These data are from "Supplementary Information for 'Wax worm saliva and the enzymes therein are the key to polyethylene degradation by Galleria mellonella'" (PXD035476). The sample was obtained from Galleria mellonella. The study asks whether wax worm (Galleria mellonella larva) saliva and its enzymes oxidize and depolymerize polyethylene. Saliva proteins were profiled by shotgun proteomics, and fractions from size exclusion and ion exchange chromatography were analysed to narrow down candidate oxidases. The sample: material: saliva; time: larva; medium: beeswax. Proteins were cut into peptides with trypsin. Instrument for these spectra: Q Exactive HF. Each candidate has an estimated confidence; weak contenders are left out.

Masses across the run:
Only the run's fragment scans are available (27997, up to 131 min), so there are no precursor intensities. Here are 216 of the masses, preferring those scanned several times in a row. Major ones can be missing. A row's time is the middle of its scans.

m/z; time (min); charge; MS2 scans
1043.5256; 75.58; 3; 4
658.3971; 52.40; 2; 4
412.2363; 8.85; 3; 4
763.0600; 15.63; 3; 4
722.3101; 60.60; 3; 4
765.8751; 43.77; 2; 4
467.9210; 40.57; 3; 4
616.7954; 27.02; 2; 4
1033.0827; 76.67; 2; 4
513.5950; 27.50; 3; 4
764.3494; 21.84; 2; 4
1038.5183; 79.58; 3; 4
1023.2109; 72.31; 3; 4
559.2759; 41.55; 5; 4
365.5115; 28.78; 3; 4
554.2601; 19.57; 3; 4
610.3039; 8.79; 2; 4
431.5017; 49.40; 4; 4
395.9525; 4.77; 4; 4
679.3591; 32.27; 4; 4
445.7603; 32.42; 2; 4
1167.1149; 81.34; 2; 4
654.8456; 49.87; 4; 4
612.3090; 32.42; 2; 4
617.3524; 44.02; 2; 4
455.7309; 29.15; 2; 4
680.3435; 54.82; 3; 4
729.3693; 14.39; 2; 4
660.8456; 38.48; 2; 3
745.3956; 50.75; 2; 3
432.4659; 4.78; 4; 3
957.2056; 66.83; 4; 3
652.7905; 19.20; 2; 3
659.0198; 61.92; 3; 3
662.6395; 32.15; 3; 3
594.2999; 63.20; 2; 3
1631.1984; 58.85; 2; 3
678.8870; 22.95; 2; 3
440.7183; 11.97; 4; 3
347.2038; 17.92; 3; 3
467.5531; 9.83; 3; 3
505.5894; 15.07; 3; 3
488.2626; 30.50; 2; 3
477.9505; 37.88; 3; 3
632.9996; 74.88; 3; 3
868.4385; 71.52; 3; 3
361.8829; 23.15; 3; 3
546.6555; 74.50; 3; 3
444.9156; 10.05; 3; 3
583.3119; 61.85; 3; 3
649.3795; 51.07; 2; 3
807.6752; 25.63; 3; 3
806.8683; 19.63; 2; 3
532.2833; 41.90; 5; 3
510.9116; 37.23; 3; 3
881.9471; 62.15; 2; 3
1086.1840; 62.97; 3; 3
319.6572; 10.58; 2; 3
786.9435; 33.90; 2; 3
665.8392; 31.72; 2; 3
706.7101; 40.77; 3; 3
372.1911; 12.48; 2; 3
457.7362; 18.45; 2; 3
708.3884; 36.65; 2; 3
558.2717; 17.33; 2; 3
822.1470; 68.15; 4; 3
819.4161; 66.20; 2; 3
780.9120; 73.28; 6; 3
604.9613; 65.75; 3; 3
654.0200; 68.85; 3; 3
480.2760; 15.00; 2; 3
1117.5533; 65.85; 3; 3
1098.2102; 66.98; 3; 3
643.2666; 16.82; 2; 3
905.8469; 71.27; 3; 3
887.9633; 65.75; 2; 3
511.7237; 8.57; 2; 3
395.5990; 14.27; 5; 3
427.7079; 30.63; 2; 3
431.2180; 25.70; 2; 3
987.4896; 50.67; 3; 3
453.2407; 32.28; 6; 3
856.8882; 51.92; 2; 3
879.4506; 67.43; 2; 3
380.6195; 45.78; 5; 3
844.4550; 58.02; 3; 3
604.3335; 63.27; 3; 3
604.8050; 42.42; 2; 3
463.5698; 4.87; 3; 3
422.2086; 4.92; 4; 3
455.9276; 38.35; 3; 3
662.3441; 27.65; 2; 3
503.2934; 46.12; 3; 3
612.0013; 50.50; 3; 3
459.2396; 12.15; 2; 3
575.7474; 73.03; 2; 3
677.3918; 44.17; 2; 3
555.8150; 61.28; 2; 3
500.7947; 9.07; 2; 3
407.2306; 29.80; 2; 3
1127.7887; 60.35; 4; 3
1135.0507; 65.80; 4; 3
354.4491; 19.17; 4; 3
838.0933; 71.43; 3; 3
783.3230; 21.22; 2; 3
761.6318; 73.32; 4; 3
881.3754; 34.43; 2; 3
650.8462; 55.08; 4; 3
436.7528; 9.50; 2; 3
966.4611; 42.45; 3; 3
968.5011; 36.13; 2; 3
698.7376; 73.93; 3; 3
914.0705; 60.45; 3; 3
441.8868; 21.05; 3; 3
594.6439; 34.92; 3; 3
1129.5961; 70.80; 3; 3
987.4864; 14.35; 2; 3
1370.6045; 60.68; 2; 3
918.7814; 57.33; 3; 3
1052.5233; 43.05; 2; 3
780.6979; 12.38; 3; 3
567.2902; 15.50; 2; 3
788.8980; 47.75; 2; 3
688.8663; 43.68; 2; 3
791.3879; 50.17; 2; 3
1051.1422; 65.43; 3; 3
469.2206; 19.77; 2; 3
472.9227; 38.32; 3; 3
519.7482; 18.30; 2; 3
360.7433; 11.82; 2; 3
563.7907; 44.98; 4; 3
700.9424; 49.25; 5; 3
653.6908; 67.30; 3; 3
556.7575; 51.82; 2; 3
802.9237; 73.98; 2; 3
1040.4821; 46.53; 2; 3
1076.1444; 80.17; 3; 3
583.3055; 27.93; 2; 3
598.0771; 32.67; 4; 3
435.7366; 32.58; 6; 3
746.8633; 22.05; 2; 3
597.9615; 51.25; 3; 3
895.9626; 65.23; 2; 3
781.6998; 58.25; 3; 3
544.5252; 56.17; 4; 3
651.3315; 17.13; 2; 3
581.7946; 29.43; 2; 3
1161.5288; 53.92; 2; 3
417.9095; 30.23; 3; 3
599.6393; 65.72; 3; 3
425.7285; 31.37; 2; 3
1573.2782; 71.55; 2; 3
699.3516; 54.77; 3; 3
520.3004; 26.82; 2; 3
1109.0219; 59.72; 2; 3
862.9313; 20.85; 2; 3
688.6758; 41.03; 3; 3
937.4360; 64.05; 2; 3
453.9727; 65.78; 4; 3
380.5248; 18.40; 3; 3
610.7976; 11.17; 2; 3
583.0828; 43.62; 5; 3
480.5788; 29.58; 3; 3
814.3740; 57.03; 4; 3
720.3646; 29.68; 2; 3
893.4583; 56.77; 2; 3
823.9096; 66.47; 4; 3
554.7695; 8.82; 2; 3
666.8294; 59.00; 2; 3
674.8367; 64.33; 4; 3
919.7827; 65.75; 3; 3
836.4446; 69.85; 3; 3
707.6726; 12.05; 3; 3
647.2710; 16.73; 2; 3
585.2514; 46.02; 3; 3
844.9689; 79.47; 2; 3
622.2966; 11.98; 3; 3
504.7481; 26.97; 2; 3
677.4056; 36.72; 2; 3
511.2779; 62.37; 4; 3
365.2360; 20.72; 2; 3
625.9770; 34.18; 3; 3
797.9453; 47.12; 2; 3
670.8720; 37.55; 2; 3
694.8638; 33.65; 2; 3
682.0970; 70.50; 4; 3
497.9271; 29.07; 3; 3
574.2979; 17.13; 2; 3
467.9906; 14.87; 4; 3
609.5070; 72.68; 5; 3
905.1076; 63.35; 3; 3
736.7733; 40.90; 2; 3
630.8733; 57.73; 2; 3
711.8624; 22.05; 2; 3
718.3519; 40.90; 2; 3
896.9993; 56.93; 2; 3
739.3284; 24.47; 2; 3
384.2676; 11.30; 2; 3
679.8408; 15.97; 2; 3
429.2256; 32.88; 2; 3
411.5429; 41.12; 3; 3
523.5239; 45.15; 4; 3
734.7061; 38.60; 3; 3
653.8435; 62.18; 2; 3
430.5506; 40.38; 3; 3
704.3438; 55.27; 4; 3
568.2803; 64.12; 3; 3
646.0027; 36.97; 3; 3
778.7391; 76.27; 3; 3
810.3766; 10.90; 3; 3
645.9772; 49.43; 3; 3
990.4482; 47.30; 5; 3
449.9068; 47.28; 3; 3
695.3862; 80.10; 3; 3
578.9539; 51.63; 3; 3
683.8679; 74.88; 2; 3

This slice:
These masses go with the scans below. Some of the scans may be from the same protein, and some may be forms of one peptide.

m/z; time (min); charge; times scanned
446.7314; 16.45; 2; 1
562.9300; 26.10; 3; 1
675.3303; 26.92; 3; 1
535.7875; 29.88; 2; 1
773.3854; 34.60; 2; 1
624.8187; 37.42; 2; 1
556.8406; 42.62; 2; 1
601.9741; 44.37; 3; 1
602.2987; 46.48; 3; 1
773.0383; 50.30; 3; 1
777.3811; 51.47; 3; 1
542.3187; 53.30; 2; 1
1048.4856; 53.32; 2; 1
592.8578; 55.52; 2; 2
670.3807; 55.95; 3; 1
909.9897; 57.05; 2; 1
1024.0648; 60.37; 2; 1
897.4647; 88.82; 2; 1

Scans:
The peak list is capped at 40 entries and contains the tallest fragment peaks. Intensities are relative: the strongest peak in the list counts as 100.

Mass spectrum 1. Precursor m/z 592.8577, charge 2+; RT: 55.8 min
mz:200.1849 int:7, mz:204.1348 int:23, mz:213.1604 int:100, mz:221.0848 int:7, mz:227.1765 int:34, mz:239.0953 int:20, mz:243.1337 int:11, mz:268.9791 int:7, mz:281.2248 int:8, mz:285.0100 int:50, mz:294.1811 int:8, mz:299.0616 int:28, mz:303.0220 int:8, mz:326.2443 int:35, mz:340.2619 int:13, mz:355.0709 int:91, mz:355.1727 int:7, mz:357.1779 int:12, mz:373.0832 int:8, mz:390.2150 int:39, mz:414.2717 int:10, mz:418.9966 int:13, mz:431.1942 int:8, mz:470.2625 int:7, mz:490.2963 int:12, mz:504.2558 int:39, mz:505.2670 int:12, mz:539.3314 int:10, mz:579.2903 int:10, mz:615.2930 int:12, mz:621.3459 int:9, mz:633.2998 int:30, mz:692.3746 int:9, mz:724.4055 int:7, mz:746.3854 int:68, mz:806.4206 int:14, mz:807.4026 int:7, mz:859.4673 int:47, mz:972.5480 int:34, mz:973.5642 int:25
Peak annotations: 633.2998 -> y5 | 746.3854 -> y6 | 859.4673 -> y7 | 972.5480 -> y8 | 213.1604 -> b2 | 326.2443 -> b3 | 615.2930 -> y5-H2O
Best match: IVILLDLEEK
Certainty: 0.50
Source protein: 15-hydroxyprostaglandin dehydrogenase [NAD(+)]-like (LOC113513220, A0A6J1WH30), if the peptide is right

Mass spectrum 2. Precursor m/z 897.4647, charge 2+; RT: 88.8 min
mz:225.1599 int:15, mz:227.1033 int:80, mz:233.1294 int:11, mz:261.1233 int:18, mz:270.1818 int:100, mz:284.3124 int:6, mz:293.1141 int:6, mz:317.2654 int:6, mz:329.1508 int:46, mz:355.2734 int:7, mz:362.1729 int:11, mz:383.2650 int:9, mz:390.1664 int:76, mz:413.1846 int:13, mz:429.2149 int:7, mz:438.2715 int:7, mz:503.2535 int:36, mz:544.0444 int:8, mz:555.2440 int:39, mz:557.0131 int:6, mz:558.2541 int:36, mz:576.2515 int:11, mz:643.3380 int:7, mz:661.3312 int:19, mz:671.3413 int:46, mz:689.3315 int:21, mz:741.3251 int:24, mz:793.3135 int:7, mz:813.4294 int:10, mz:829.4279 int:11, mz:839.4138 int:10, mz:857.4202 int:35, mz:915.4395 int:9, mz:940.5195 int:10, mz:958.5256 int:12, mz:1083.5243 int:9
Peak annotations: nothing assigned
Best match: not identified

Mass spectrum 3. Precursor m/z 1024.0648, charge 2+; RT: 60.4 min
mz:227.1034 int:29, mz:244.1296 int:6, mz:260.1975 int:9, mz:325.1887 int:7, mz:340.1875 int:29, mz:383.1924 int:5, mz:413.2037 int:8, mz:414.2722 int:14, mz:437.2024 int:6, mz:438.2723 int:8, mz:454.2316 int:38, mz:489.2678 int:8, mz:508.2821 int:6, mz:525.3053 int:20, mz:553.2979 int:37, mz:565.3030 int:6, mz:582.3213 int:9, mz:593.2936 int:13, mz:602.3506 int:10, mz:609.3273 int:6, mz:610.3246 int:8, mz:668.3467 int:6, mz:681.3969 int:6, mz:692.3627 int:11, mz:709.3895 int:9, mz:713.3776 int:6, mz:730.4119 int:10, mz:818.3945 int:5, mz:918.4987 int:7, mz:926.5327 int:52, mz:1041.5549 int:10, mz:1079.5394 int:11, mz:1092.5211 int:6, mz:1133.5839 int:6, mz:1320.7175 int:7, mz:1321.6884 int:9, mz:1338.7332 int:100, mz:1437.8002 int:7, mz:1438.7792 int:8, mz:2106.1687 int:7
Peak annotations: 260.1975 -> y2 | 489.2678 -> y4 | 602.3506 -> y5 | 730.4119 -> y6 | 926.5327 -> y8 | 1041.5549 -> y9 | 1338.7332 -> y12 | 1437.8002 -> y13 | 383.1924 -> b4 | 610.3246 -> b6 | 709.3895 -> b7 | 713.3776 -> y6-NH3 | 1320.7175 -> y12-H2O | 593.2936 -> b6-NH3 | 692.3627 -> b7-NH3 | 681.3969 -> a7 | 227.1034 -> internal PE | 325.1887 -> internal PVQ | 340.1875 -> internal PEL | 413.2037 -> internal PSID | 438.2723 -> internal PVQL | 454.2316 -> internal PELN | 553.2979 -> internal PELNV | 609.3273 -> internal PSIDPV
Best match: GVPELNVPSIDPVQLNDIK
Certainty: 0.99
Source protein: Circadian clock-controlled protein daywake-like (LOC113509099, A0A6J1WEJ8)

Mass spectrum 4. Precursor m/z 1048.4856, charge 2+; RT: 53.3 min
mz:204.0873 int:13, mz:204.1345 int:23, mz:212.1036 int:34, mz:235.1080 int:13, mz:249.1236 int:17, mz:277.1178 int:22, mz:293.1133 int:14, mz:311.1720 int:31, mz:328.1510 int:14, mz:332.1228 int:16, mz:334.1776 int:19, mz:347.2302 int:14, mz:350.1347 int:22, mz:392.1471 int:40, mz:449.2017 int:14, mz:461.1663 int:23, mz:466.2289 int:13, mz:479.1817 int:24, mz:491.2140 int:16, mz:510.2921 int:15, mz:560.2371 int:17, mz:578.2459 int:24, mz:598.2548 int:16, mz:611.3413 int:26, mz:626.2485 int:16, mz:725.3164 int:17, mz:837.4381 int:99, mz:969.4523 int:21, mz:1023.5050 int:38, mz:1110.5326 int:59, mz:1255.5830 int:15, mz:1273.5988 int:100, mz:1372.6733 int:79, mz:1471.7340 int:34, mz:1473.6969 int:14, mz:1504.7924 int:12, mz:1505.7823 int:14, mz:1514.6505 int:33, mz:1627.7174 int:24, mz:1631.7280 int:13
Peak annotations: nothing assigned
Best match: unknown

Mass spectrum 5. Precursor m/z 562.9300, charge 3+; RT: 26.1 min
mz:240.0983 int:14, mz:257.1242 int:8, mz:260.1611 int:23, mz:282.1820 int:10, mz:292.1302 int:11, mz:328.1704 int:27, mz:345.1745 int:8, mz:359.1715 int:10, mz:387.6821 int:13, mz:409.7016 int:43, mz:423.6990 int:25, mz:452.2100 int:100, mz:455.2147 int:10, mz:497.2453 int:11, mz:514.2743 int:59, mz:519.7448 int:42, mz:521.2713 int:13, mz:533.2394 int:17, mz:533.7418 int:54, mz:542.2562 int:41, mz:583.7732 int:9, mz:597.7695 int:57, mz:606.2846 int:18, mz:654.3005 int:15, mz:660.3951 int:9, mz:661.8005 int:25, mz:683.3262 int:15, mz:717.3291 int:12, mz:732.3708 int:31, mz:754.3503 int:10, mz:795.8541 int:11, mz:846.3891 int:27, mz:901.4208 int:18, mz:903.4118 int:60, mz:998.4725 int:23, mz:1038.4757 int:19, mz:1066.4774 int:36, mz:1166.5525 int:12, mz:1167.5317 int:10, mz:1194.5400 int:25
Peak annotations: 661.8005 -> b12^2+ | 345.1745 -> y3-NH3
Best match: NEEMMTKGSGKENTK via the M+3 peak
Certainty: 0.35
Close rivals: N(+0.98)EEMMTKGSGKENTK via the M+2 peak 0.10
Source protein: Chromosome transmission fidelity protein 18 homolog (LOC113516240, A0ABM3MIW1), if the peptide is right

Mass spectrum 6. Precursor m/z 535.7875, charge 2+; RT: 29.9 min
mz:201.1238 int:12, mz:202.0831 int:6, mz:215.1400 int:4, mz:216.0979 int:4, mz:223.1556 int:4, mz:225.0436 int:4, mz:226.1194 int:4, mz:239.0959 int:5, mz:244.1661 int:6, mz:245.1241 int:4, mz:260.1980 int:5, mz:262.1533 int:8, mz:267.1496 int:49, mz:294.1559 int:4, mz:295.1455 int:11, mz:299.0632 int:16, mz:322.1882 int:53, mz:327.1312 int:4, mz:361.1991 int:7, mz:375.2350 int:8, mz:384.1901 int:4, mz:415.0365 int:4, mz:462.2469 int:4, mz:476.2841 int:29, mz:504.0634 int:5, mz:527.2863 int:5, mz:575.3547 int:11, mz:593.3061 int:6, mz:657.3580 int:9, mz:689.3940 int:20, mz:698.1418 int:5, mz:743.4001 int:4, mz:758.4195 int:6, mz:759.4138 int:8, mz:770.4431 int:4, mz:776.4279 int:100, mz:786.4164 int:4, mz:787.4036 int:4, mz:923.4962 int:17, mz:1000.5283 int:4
Peak annotations: 262.1533 -> y2 | 375.2350 -> y3 | 476.2841 -> y4 | 575.3547 -> y5 | 689.3940 -> y6 | 776.4279 -> y7 | 923.4962 -> y8 | 462.2469 -> y8^2+ | 295.1455 -> b2 | 245.1241 -> y2-NH3 | 758.4195 -> y7-H2O | 267.1496 -> a2 | 201.1238 -> internal VT | 202.0831 -> internal SN | 215.1400 -> internal TI
Best match: FFSNVTISR
Certainty: 0.99
Source protein: Circadian clock-controlled protein daywake-like (LOC113509099, A0A6J1WEJ8)

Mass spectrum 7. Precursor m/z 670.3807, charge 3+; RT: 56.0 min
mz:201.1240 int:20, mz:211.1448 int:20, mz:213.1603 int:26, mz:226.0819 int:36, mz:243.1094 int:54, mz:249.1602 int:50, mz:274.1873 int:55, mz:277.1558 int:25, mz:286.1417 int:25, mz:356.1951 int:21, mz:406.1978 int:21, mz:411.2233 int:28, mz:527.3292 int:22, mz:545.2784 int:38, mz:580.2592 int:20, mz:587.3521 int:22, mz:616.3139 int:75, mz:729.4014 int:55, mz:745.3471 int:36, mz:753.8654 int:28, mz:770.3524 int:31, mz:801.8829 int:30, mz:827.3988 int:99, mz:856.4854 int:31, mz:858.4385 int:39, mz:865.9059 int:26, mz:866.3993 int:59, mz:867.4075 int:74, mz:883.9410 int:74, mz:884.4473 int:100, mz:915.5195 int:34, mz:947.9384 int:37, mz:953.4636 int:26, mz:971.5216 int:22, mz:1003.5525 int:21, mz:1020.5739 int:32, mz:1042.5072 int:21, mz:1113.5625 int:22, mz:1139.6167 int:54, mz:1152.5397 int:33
Peak annotations: nothing assigned
Best match: unidentified

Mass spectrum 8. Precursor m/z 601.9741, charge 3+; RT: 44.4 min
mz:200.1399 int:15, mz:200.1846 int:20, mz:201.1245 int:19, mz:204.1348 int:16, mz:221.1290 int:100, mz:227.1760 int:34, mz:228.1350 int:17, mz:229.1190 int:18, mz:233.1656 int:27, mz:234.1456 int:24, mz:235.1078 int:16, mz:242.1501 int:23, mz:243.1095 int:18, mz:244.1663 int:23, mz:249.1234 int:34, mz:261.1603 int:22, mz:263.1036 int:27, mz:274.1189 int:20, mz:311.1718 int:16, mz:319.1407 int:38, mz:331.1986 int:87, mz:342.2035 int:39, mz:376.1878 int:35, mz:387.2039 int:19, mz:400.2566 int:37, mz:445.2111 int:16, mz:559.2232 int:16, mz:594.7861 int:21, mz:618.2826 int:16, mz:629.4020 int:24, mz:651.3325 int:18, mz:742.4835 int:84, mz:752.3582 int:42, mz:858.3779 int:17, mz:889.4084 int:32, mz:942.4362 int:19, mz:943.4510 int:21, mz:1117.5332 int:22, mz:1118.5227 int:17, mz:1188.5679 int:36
Peak annotations: 234.1456 -> y2 | 331.1986 -> y3 | 752.3582 -> y7 | 445.2111 -> y8^2+ | 1117.5332 -> y10 | 1188.5679 -> y11 | 594.7861 -> y11^2+ | 651.3325 -> y12^2+ | 242.1501 -> b3 | 319.1407 -> internal GNF
Best match: ALGNFLADLHSNGYPSK
Certainty: 0.99
Source protein: Pancreatic triacylglycerol lipase-like (LOC113512164, A0A6J1WDS4)

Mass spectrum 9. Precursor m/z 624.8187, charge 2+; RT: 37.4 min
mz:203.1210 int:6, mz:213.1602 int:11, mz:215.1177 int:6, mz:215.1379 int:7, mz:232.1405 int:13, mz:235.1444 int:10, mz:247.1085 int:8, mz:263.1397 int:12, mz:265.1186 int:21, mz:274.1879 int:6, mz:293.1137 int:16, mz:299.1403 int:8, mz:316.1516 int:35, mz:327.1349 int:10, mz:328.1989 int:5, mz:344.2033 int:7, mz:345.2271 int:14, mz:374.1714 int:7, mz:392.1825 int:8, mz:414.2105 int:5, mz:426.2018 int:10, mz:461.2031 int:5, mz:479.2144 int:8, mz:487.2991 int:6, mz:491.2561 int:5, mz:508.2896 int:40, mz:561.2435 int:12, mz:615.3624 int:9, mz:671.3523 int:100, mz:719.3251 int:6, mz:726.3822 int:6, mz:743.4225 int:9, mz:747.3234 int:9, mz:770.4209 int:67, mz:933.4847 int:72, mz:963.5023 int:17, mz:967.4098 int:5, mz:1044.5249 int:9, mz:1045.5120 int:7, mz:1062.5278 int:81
Peak annotations: 232.1405 -> y2 | 345.2271 -> y3 | 508.2896 -> y4 | 671.3523 -> y5 | 770.4209 -> y6 | 933.4847 -> y7 | 1062.5278 -> y8 | 316.1516 -> b3 | 479.2144 -> b4 | 328.1989 -> y3-NH3 | 1044.5249 -> y8-H2O | 461.2031 -> b4-H2O | 235.1444 -> internal YV-CO | 263.1397 -> internal YV | 265.1186 -> internal EY-CO | 293.1137 -> internal EY | 299.1403 -> internal YY-CO | 327.1349 -> internal YY | 374.1714 -> internal VEY-H2O | 392.1825 -> internal VEY | 426.2018 -> internal YVY
Best match: SVEYVYYIGR
Certainty: 0.99
Source protein: Pancreatic triacylglycerol lipase-like (LOC113512164, A0A6J1WDS4)

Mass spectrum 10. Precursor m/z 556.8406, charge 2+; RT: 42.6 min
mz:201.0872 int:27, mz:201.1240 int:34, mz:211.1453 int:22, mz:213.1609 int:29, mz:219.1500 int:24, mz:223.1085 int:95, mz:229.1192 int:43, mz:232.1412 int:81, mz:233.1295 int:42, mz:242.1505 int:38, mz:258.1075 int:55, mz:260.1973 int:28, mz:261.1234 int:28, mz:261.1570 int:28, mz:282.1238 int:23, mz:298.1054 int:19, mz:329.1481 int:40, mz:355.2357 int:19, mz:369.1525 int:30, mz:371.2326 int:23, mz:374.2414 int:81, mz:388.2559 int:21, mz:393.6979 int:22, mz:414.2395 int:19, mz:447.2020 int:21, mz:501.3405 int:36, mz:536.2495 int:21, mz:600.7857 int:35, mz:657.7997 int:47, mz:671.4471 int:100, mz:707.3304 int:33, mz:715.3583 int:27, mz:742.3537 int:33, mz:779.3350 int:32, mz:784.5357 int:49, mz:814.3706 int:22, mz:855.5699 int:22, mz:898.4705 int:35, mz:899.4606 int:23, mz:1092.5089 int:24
Peak annotations: 260.1973 -> y2 | 388.2559 -> y3 | 501.3405 -> y4 | 671.4471 -> y6 | 784.5357 -> y7 | 855.5699 -> y8 | 258.1075 -> b3 | 329.1481 -> b4 | 371.2326 -> y3-NH3 | 242.1505 -> internal ALG | 355.2357 -> internal LIQ
Best match: GAEALGLIQLK
Certainty: 0.99
Source protein: Phosphoserine aminotransferase (PSAT1, A0A3G1T1N2)

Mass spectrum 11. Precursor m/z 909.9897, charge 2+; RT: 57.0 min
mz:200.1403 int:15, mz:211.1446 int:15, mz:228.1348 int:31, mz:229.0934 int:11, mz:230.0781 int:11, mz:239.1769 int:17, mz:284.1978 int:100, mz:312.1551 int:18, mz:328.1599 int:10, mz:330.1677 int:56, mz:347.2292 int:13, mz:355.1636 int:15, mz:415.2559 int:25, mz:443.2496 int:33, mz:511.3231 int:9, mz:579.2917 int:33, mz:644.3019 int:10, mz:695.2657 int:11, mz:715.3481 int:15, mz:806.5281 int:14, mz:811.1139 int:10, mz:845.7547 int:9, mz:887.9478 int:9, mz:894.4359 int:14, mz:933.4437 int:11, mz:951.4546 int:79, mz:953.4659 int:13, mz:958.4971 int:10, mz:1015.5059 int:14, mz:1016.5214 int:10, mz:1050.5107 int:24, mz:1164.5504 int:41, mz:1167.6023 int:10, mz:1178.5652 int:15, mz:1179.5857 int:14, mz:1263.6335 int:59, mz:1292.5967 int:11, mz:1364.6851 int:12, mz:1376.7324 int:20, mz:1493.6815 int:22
Peak annotations: 579.2917 -> y4 | 894.4359 -> y7 | 951.4546 -> y8 | 1050.5107 -> y9 | 1164.5504 -> y10 | 1263.6335 -> y11 | 1376.7324 -> y12 | 330.1677 -> b3 | 443.2496 -> b4 | 933.4437 -> y8-H2O | 312.1551 -> b3-H2O | 415.2559 -> a4
Best match: LTDLIVNVGTVDQEFR
Certainty: 0.99
Source protein: Circadian clock-controlled protein daywake-like (LOC113509099, A0A6J1WEJ8)

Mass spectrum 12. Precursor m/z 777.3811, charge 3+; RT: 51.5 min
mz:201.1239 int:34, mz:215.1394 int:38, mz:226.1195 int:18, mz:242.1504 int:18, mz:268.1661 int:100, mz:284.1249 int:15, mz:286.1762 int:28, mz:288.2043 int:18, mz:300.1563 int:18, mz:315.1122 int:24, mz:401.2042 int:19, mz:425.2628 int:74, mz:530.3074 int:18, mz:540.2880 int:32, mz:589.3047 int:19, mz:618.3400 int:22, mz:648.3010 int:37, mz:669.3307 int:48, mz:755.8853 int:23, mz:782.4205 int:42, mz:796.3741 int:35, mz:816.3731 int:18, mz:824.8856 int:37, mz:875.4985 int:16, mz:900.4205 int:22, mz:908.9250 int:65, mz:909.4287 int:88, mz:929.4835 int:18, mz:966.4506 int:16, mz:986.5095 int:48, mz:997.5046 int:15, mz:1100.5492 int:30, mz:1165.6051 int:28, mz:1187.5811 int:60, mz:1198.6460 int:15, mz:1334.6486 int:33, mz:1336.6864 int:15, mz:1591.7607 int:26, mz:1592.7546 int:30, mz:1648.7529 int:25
Peak annotations: 288.2043 -> y2 | 425.2628 -> y3 | 540.2880 -> y4 | 669.3307 -> y5 | 782.4205 -> y6 | 929.4835 -> y7 | 986.5095 -> y8 | 1100.5492 -> y9 | 1187.5811 -> y10 | 1334.6486 -> y11 | 796.3741 -> y13^2+ | 1648.7529 -> y14 | 824.8856 -> y14^2+ | 908.9250 -> y16^2+ | 966.4506 -> y17^2+ | 215.1394 -> b2 | 286.1762 -> b3 | 816.3731 -> y14-NH3^2+ | 900.4205 -> y16-NH3^2+ | 268.1661 -> b3-H2O | 226.1195 -> internal PAG | 284.1249 -> internal DPA | 300.1563 -> internal AID | 315.1122 -> internal GPC(+57.02) | 401.2042 -> internal TAID | 909.4287 -> y16^2+ 13C
Best match: ITAIDPAGPC(+57.02)FSNGFIEDHVR(+14.02)
Certainty: 0.80
Close rivals: ITAIDPAGPC(+57.02)FSNGFIED(+14.02)HVR 0.05
Source protein: Pancreatic triacylglycerol lipase-like (LOC113512164, A0A6J1WDS4)

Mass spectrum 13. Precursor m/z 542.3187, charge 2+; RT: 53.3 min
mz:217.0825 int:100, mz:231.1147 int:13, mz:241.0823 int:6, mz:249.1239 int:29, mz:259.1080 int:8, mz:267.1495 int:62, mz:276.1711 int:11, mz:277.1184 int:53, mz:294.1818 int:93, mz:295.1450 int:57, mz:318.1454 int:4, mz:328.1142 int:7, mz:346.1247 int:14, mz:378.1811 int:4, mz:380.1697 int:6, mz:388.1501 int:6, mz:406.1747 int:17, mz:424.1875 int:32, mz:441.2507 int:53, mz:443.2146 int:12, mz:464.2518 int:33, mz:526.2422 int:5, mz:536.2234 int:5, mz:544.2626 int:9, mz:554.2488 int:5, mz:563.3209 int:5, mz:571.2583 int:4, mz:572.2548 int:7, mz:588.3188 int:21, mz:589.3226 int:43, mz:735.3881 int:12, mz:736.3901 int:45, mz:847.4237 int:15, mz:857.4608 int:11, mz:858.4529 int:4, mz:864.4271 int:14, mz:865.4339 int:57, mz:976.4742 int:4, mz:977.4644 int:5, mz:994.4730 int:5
Peak annotations: 464.2518 -> y4 | 563.3209 -> y5 | 857.4608 -> y7
Best match: LIFFVPGYK
Certainty: 0.70
Source protein: Pancreatic triacylglycerol lipase-like (LOC113512164, A0A6J1WDS4), if the peptide is right
Probable co-eluting peptide: SEEFFFFK, 2+, precursor 540.76. Ions: 217.0825 -> b2 | 294.1818 -> y2 | 346.1247 -> b3 | 441.2507 -> y3 | 588.3188 -> y4 | 735.3881 -> y5 | 864.4271 -> y6

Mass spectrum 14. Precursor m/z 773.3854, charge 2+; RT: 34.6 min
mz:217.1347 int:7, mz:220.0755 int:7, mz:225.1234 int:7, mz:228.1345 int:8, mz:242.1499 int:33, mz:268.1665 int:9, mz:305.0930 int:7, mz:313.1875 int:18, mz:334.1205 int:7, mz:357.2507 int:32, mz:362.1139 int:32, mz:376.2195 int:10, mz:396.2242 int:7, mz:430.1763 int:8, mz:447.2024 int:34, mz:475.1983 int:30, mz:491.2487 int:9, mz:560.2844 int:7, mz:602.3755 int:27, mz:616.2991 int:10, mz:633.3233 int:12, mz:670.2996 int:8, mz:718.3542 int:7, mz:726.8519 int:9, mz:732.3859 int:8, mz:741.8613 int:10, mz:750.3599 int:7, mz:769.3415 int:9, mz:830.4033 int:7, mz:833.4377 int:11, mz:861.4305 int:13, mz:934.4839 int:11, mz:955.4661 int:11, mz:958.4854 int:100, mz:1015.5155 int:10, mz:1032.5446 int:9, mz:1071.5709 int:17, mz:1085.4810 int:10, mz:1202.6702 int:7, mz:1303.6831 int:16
Peak annotations: 491.2487 -> y5 | 861.4305 -> y9 | 958.4854 -> y10 | 1071.5709 -> y11 | 305.0930 -> b3 | 362.1139 -> b4 | 475.1983 -> b5 | 220.0755 -> a2 | 334.1205 -> a4 | 447.2024 -> a5 | 228.1345 -> internal GGI | 242.1499 -> internal GLA | 268.1665 -> internal IPG
Best match: C(+57.02)SGGIIPGLAESDAAK
Certainty: 0.90
Source protein: Pancreatic triacylglycerol lipase-like (LOC113512164, A0A6J1WDS4)

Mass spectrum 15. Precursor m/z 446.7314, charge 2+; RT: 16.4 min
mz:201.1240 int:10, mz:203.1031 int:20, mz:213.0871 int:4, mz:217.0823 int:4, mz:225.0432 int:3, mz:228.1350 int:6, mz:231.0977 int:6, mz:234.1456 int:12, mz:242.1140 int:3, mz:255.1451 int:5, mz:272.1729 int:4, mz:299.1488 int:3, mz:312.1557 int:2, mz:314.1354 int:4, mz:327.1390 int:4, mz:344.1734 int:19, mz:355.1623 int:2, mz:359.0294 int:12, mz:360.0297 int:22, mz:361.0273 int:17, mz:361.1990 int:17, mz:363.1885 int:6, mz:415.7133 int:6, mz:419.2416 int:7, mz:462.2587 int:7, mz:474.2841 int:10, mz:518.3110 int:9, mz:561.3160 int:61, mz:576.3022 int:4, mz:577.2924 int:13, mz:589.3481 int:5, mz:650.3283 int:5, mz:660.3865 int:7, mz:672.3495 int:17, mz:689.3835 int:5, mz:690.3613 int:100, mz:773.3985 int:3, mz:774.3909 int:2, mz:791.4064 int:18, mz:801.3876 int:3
Peak annotations: 361.1990 -> y2 | 474.2841 -> y3 | 561.3160 -> y4 | 690.3613 -> y5 | 791.4064 -> y6 | 203.1031 -> b2 | 344.1734 -> y2-NH3 | 672.3495 -> y5-H2O | 773.3985 -> y6-H2O | 314.1354 -> b3-H2O | 213.0871 -> internal TE-H2O | 217.0823 -> internal ES | 231.0977 -> internal TE
Best match: TTESIWR
Certainty: 0.99
Source protein: Pancreatic triacylglycerol lipase-like (LOC113512164, A0A6J1WDS4)
Probable co-eluting peptide: SILNVESK, 2+, precursor 445.25. Ions: 201.1240 -> b2 | 234.1456 -> y2 | 363.1885 -> y3 | 462.2587 -> y4 | 576.3022 -> y5 | 689.3835 -> y6

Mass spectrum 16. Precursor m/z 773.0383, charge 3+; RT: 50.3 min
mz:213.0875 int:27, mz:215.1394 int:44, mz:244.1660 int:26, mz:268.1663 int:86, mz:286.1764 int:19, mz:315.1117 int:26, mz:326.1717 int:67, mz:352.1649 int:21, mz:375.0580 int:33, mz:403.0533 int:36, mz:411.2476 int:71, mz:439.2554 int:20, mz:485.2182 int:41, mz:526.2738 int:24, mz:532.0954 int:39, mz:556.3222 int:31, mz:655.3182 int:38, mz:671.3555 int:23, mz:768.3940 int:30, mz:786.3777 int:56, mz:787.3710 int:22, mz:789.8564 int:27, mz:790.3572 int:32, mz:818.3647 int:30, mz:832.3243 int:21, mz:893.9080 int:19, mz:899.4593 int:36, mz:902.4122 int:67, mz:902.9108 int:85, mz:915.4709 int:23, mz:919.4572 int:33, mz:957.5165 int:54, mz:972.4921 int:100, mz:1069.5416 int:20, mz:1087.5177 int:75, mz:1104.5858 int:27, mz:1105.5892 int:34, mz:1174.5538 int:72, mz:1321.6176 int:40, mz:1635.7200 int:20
Peak annotations: 411.2476 -> y3 | 526.2738 -> y4 | 655.3182 -> y5 | 768.3940 -> y6 | 915.4709 -> y7 | 972.4921 -> y8 | 1087.5177 -> y9 | 1174.5538 -> y10 | 1321.6176 -> y11 | 789.8564 -> y13^2+ | 1635.7200 -> y14 | 818.3647 -> y14^2+ | 902.4122 -> y16^2+ | 215.1394 -> b2 | 286.1764 -> b3 | 268.1663 -> b3-H2O | 213.0875 -> internal DP | 315.1117 -> internal GPC(+57.02) | 326.1717 -> internal IDP | 352.1649 -> internal DHV | 790.3572 -> y13^2+ 13C | 902.9108 -> y16^2+ 13C
Best match: ITAIDPAGPC(+57.02)FSN(+0.98)GFIEDHVR
Certainty: 0.99
Source protein: Pancreatic triacylglycerol lipase-like (LOC113512164, A0A6J1WDS4)

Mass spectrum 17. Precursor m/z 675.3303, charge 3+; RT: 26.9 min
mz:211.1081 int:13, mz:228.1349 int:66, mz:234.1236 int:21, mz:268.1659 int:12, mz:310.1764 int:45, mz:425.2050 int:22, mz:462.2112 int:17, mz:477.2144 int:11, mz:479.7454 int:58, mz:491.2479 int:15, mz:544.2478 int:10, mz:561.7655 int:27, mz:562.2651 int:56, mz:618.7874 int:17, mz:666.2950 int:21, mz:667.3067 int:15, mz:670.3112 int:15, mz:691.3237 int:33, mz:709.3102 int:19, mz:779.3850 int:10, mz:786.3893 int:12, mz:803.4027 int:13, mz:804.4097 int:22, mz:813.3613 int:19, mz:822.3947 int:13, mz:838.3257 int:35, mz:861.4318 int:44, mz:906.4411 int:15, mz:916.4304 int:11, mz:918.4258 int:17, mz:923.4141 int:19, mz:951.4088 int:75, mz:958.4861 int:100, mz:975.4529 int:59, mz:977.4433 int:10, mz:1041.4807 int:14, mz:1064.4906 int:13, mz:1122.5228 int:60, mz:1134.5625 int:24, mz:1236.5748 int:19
Peak annotations: 491.2479 -> y5 | 691.3237 -> y7 | 804.4097 -> y8 | 861.4318 -> y9 | 958.4861 -> y10 | 479.7454 -> y10^2+ | 477.2144 -> b4 | 838.3257 -> b8 | 951.4088 -> b9 | 1064.4906 -> b10 | 786.3893 -> y8-H2O | 923.4141 -> a9 | 228.1349 -> internal GGI | 268.1659 -> internal IPG
Best match: NQPHC(+57.02)SGGIIPGLAESDAAK via the M+2 peak
Certainty: 0.90
Source protein: Pancreatic triacylglycerol lipase-like (LOC113512164, A0A6J1WDS4)

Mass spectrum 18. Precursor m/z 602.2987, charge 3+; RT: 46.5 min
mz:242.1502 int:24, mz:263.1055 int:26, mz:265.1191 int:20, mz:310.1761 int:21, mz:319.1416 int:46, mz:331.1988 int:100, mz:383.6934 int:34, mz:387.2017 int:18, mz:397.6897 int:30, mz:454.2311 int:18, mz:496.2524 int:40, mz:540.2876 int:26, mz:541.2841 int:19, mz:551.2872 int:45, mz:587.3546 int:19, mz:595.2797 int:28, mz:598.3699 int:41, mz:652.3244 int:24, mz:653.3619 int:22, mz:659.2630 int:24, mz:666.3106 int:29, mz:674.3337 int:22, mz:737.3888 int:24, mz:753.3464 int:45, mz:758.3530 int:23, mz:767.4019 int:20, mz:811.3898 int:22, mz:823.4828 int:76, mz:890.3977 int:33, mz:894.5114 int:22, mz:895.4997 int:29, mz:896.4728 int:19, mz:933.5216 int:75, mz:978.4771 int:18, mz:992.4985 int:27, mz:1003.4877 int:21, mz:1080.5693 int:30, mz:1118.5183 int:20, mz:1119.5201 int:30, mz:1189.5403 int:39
Against scan 8, the neutral mass is about 0.97 Da heavier. The peaks in common include scan 8's b3 and y3. Shifted by that mass, divided by the ion's charge: scan 8's y7 to 753.3464, y10 to 1118.5183, y11 to 1189.5403, y11^2+ to 595.2797.
Peak annotations: 331.1988 -> y3 | 551.2872 -> y5 | 666.3106 -> y6 | 753.3464 -> y7 | 890.3977 -> y8 | 1003.4877 -> y9 | 1118.5183 -> y10 | 1189.5403 -> y11 | 595.2797 -> y11^2+ | 242.1502 -> b3 | 319.1416 -> internal GNF
Best match: ALGNFLADLHSN(+0.98)GYPSK
Certainty: 0.90
Source protein: Pancreatic triacylglycerol lipase-like (LOC113512164, A0A6J1WDS4)

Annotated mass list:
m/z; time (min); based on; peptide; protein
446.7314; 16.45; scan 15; TTESIWR; Pancreatic triacylglycerol lipase-like (A0A6J1WDS4)
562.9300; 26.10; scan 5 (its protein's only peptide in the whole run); NEEMMTKGSGKENTK via the M+3 peak (only a guess); Chromosome transmission fidelity protein 18 homolog (A0ABM3MIW1), if the peptide is right (rests on one peptide)
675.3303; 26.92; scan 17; NQPHC(+57.02)SGGIIPGLAESDAAK via the M+2 peak; Pancreatic triacylglycerol lipase-like (A0A6J1WDS4)
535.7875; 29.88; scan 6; FFSNVTISR; Circadian clock-controlled protein daywake-like (A0A6J1WEJ8)
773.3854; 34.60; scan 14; C(+57.02)SGGIIPGLAESDAAK; Pancreatic triacylglycerol lipase-like (A0A6J1WDS4)
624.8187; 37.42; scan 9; SVEYVYYIGR; Pancreatic triacylglycerol lipase-like (A0A6J1WDS4)
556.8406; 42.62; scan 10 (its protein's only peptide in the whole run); GAEALGLIQLK; PSAT1 (rests on one peptide)
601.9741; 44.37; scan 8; ALGNFLADLHSNGYPSK; Pancreatic triacylglycerol lipase-like (A0A6J1WDS4)
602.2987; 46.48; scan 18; ALGNFLADLHSN(+0.98)GYPSK; Pancreatic triacylglycerol lipase-like (A0A6J1WDS4)
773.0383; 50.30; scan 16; ITAIDPAGPC(+57.02)FSN(+0.98)GFIEDHVR; Pancreatic triacylglycerol lipase-like (A0A6J1WDS4)
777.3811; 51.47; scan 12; ITAIDPAGPC(+57.02)FSNGFIEDHVR(+14.02) (site uncertain); Pancreatic triacylglycerol lipase-like (A0A6J1WDS4)
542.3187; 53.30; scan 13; LIFFVPGYK (uncertain); Pancreatic triacylglycerol lipase-like (A0A6J1WDS4), if the peptide is right
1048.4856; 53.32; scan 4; unassigned; -
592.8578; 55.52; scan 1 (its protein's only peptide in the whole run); IVILLDLEEK (uncertain); 15-hydroxyprostaglandin dehydrogenase [NAD(+)]-like (A0A6J1WH30), if the peptide is right (rests on one peptide)
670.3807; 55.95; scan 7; unassigned; -
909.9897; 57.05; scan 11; LTDLIVNVGTVDQEFR; Circadian clock-controlled protein daywake-like (A0A6J1WEJ8)
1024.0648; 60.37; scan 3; GVPELNVPSIDPVQLNDIK; Circadian clock-controlled protein daywake-like (A0A6J1WEJ8)
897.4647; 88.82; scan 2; unassigned; -

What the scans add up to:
- Scans 3, 6 and 11: 3 peptides of Circadian clock-controlled protein daywake-like (LOC113509099, A0A6J1WEJ8). These scans cover residues 55-73, 96-111 and 234-242 of its 250 residues.
- Scans 8, 9, 12, 14, 15, 16, 17 and 18: 6 peptides of Pancreatic triacylglycerol lipase-like (LOC113512164, A0A6J1WDS4). These scans cover residues 137-163, 188-215 and 251-270 of its 336 residues. Scan 13 may belong here too.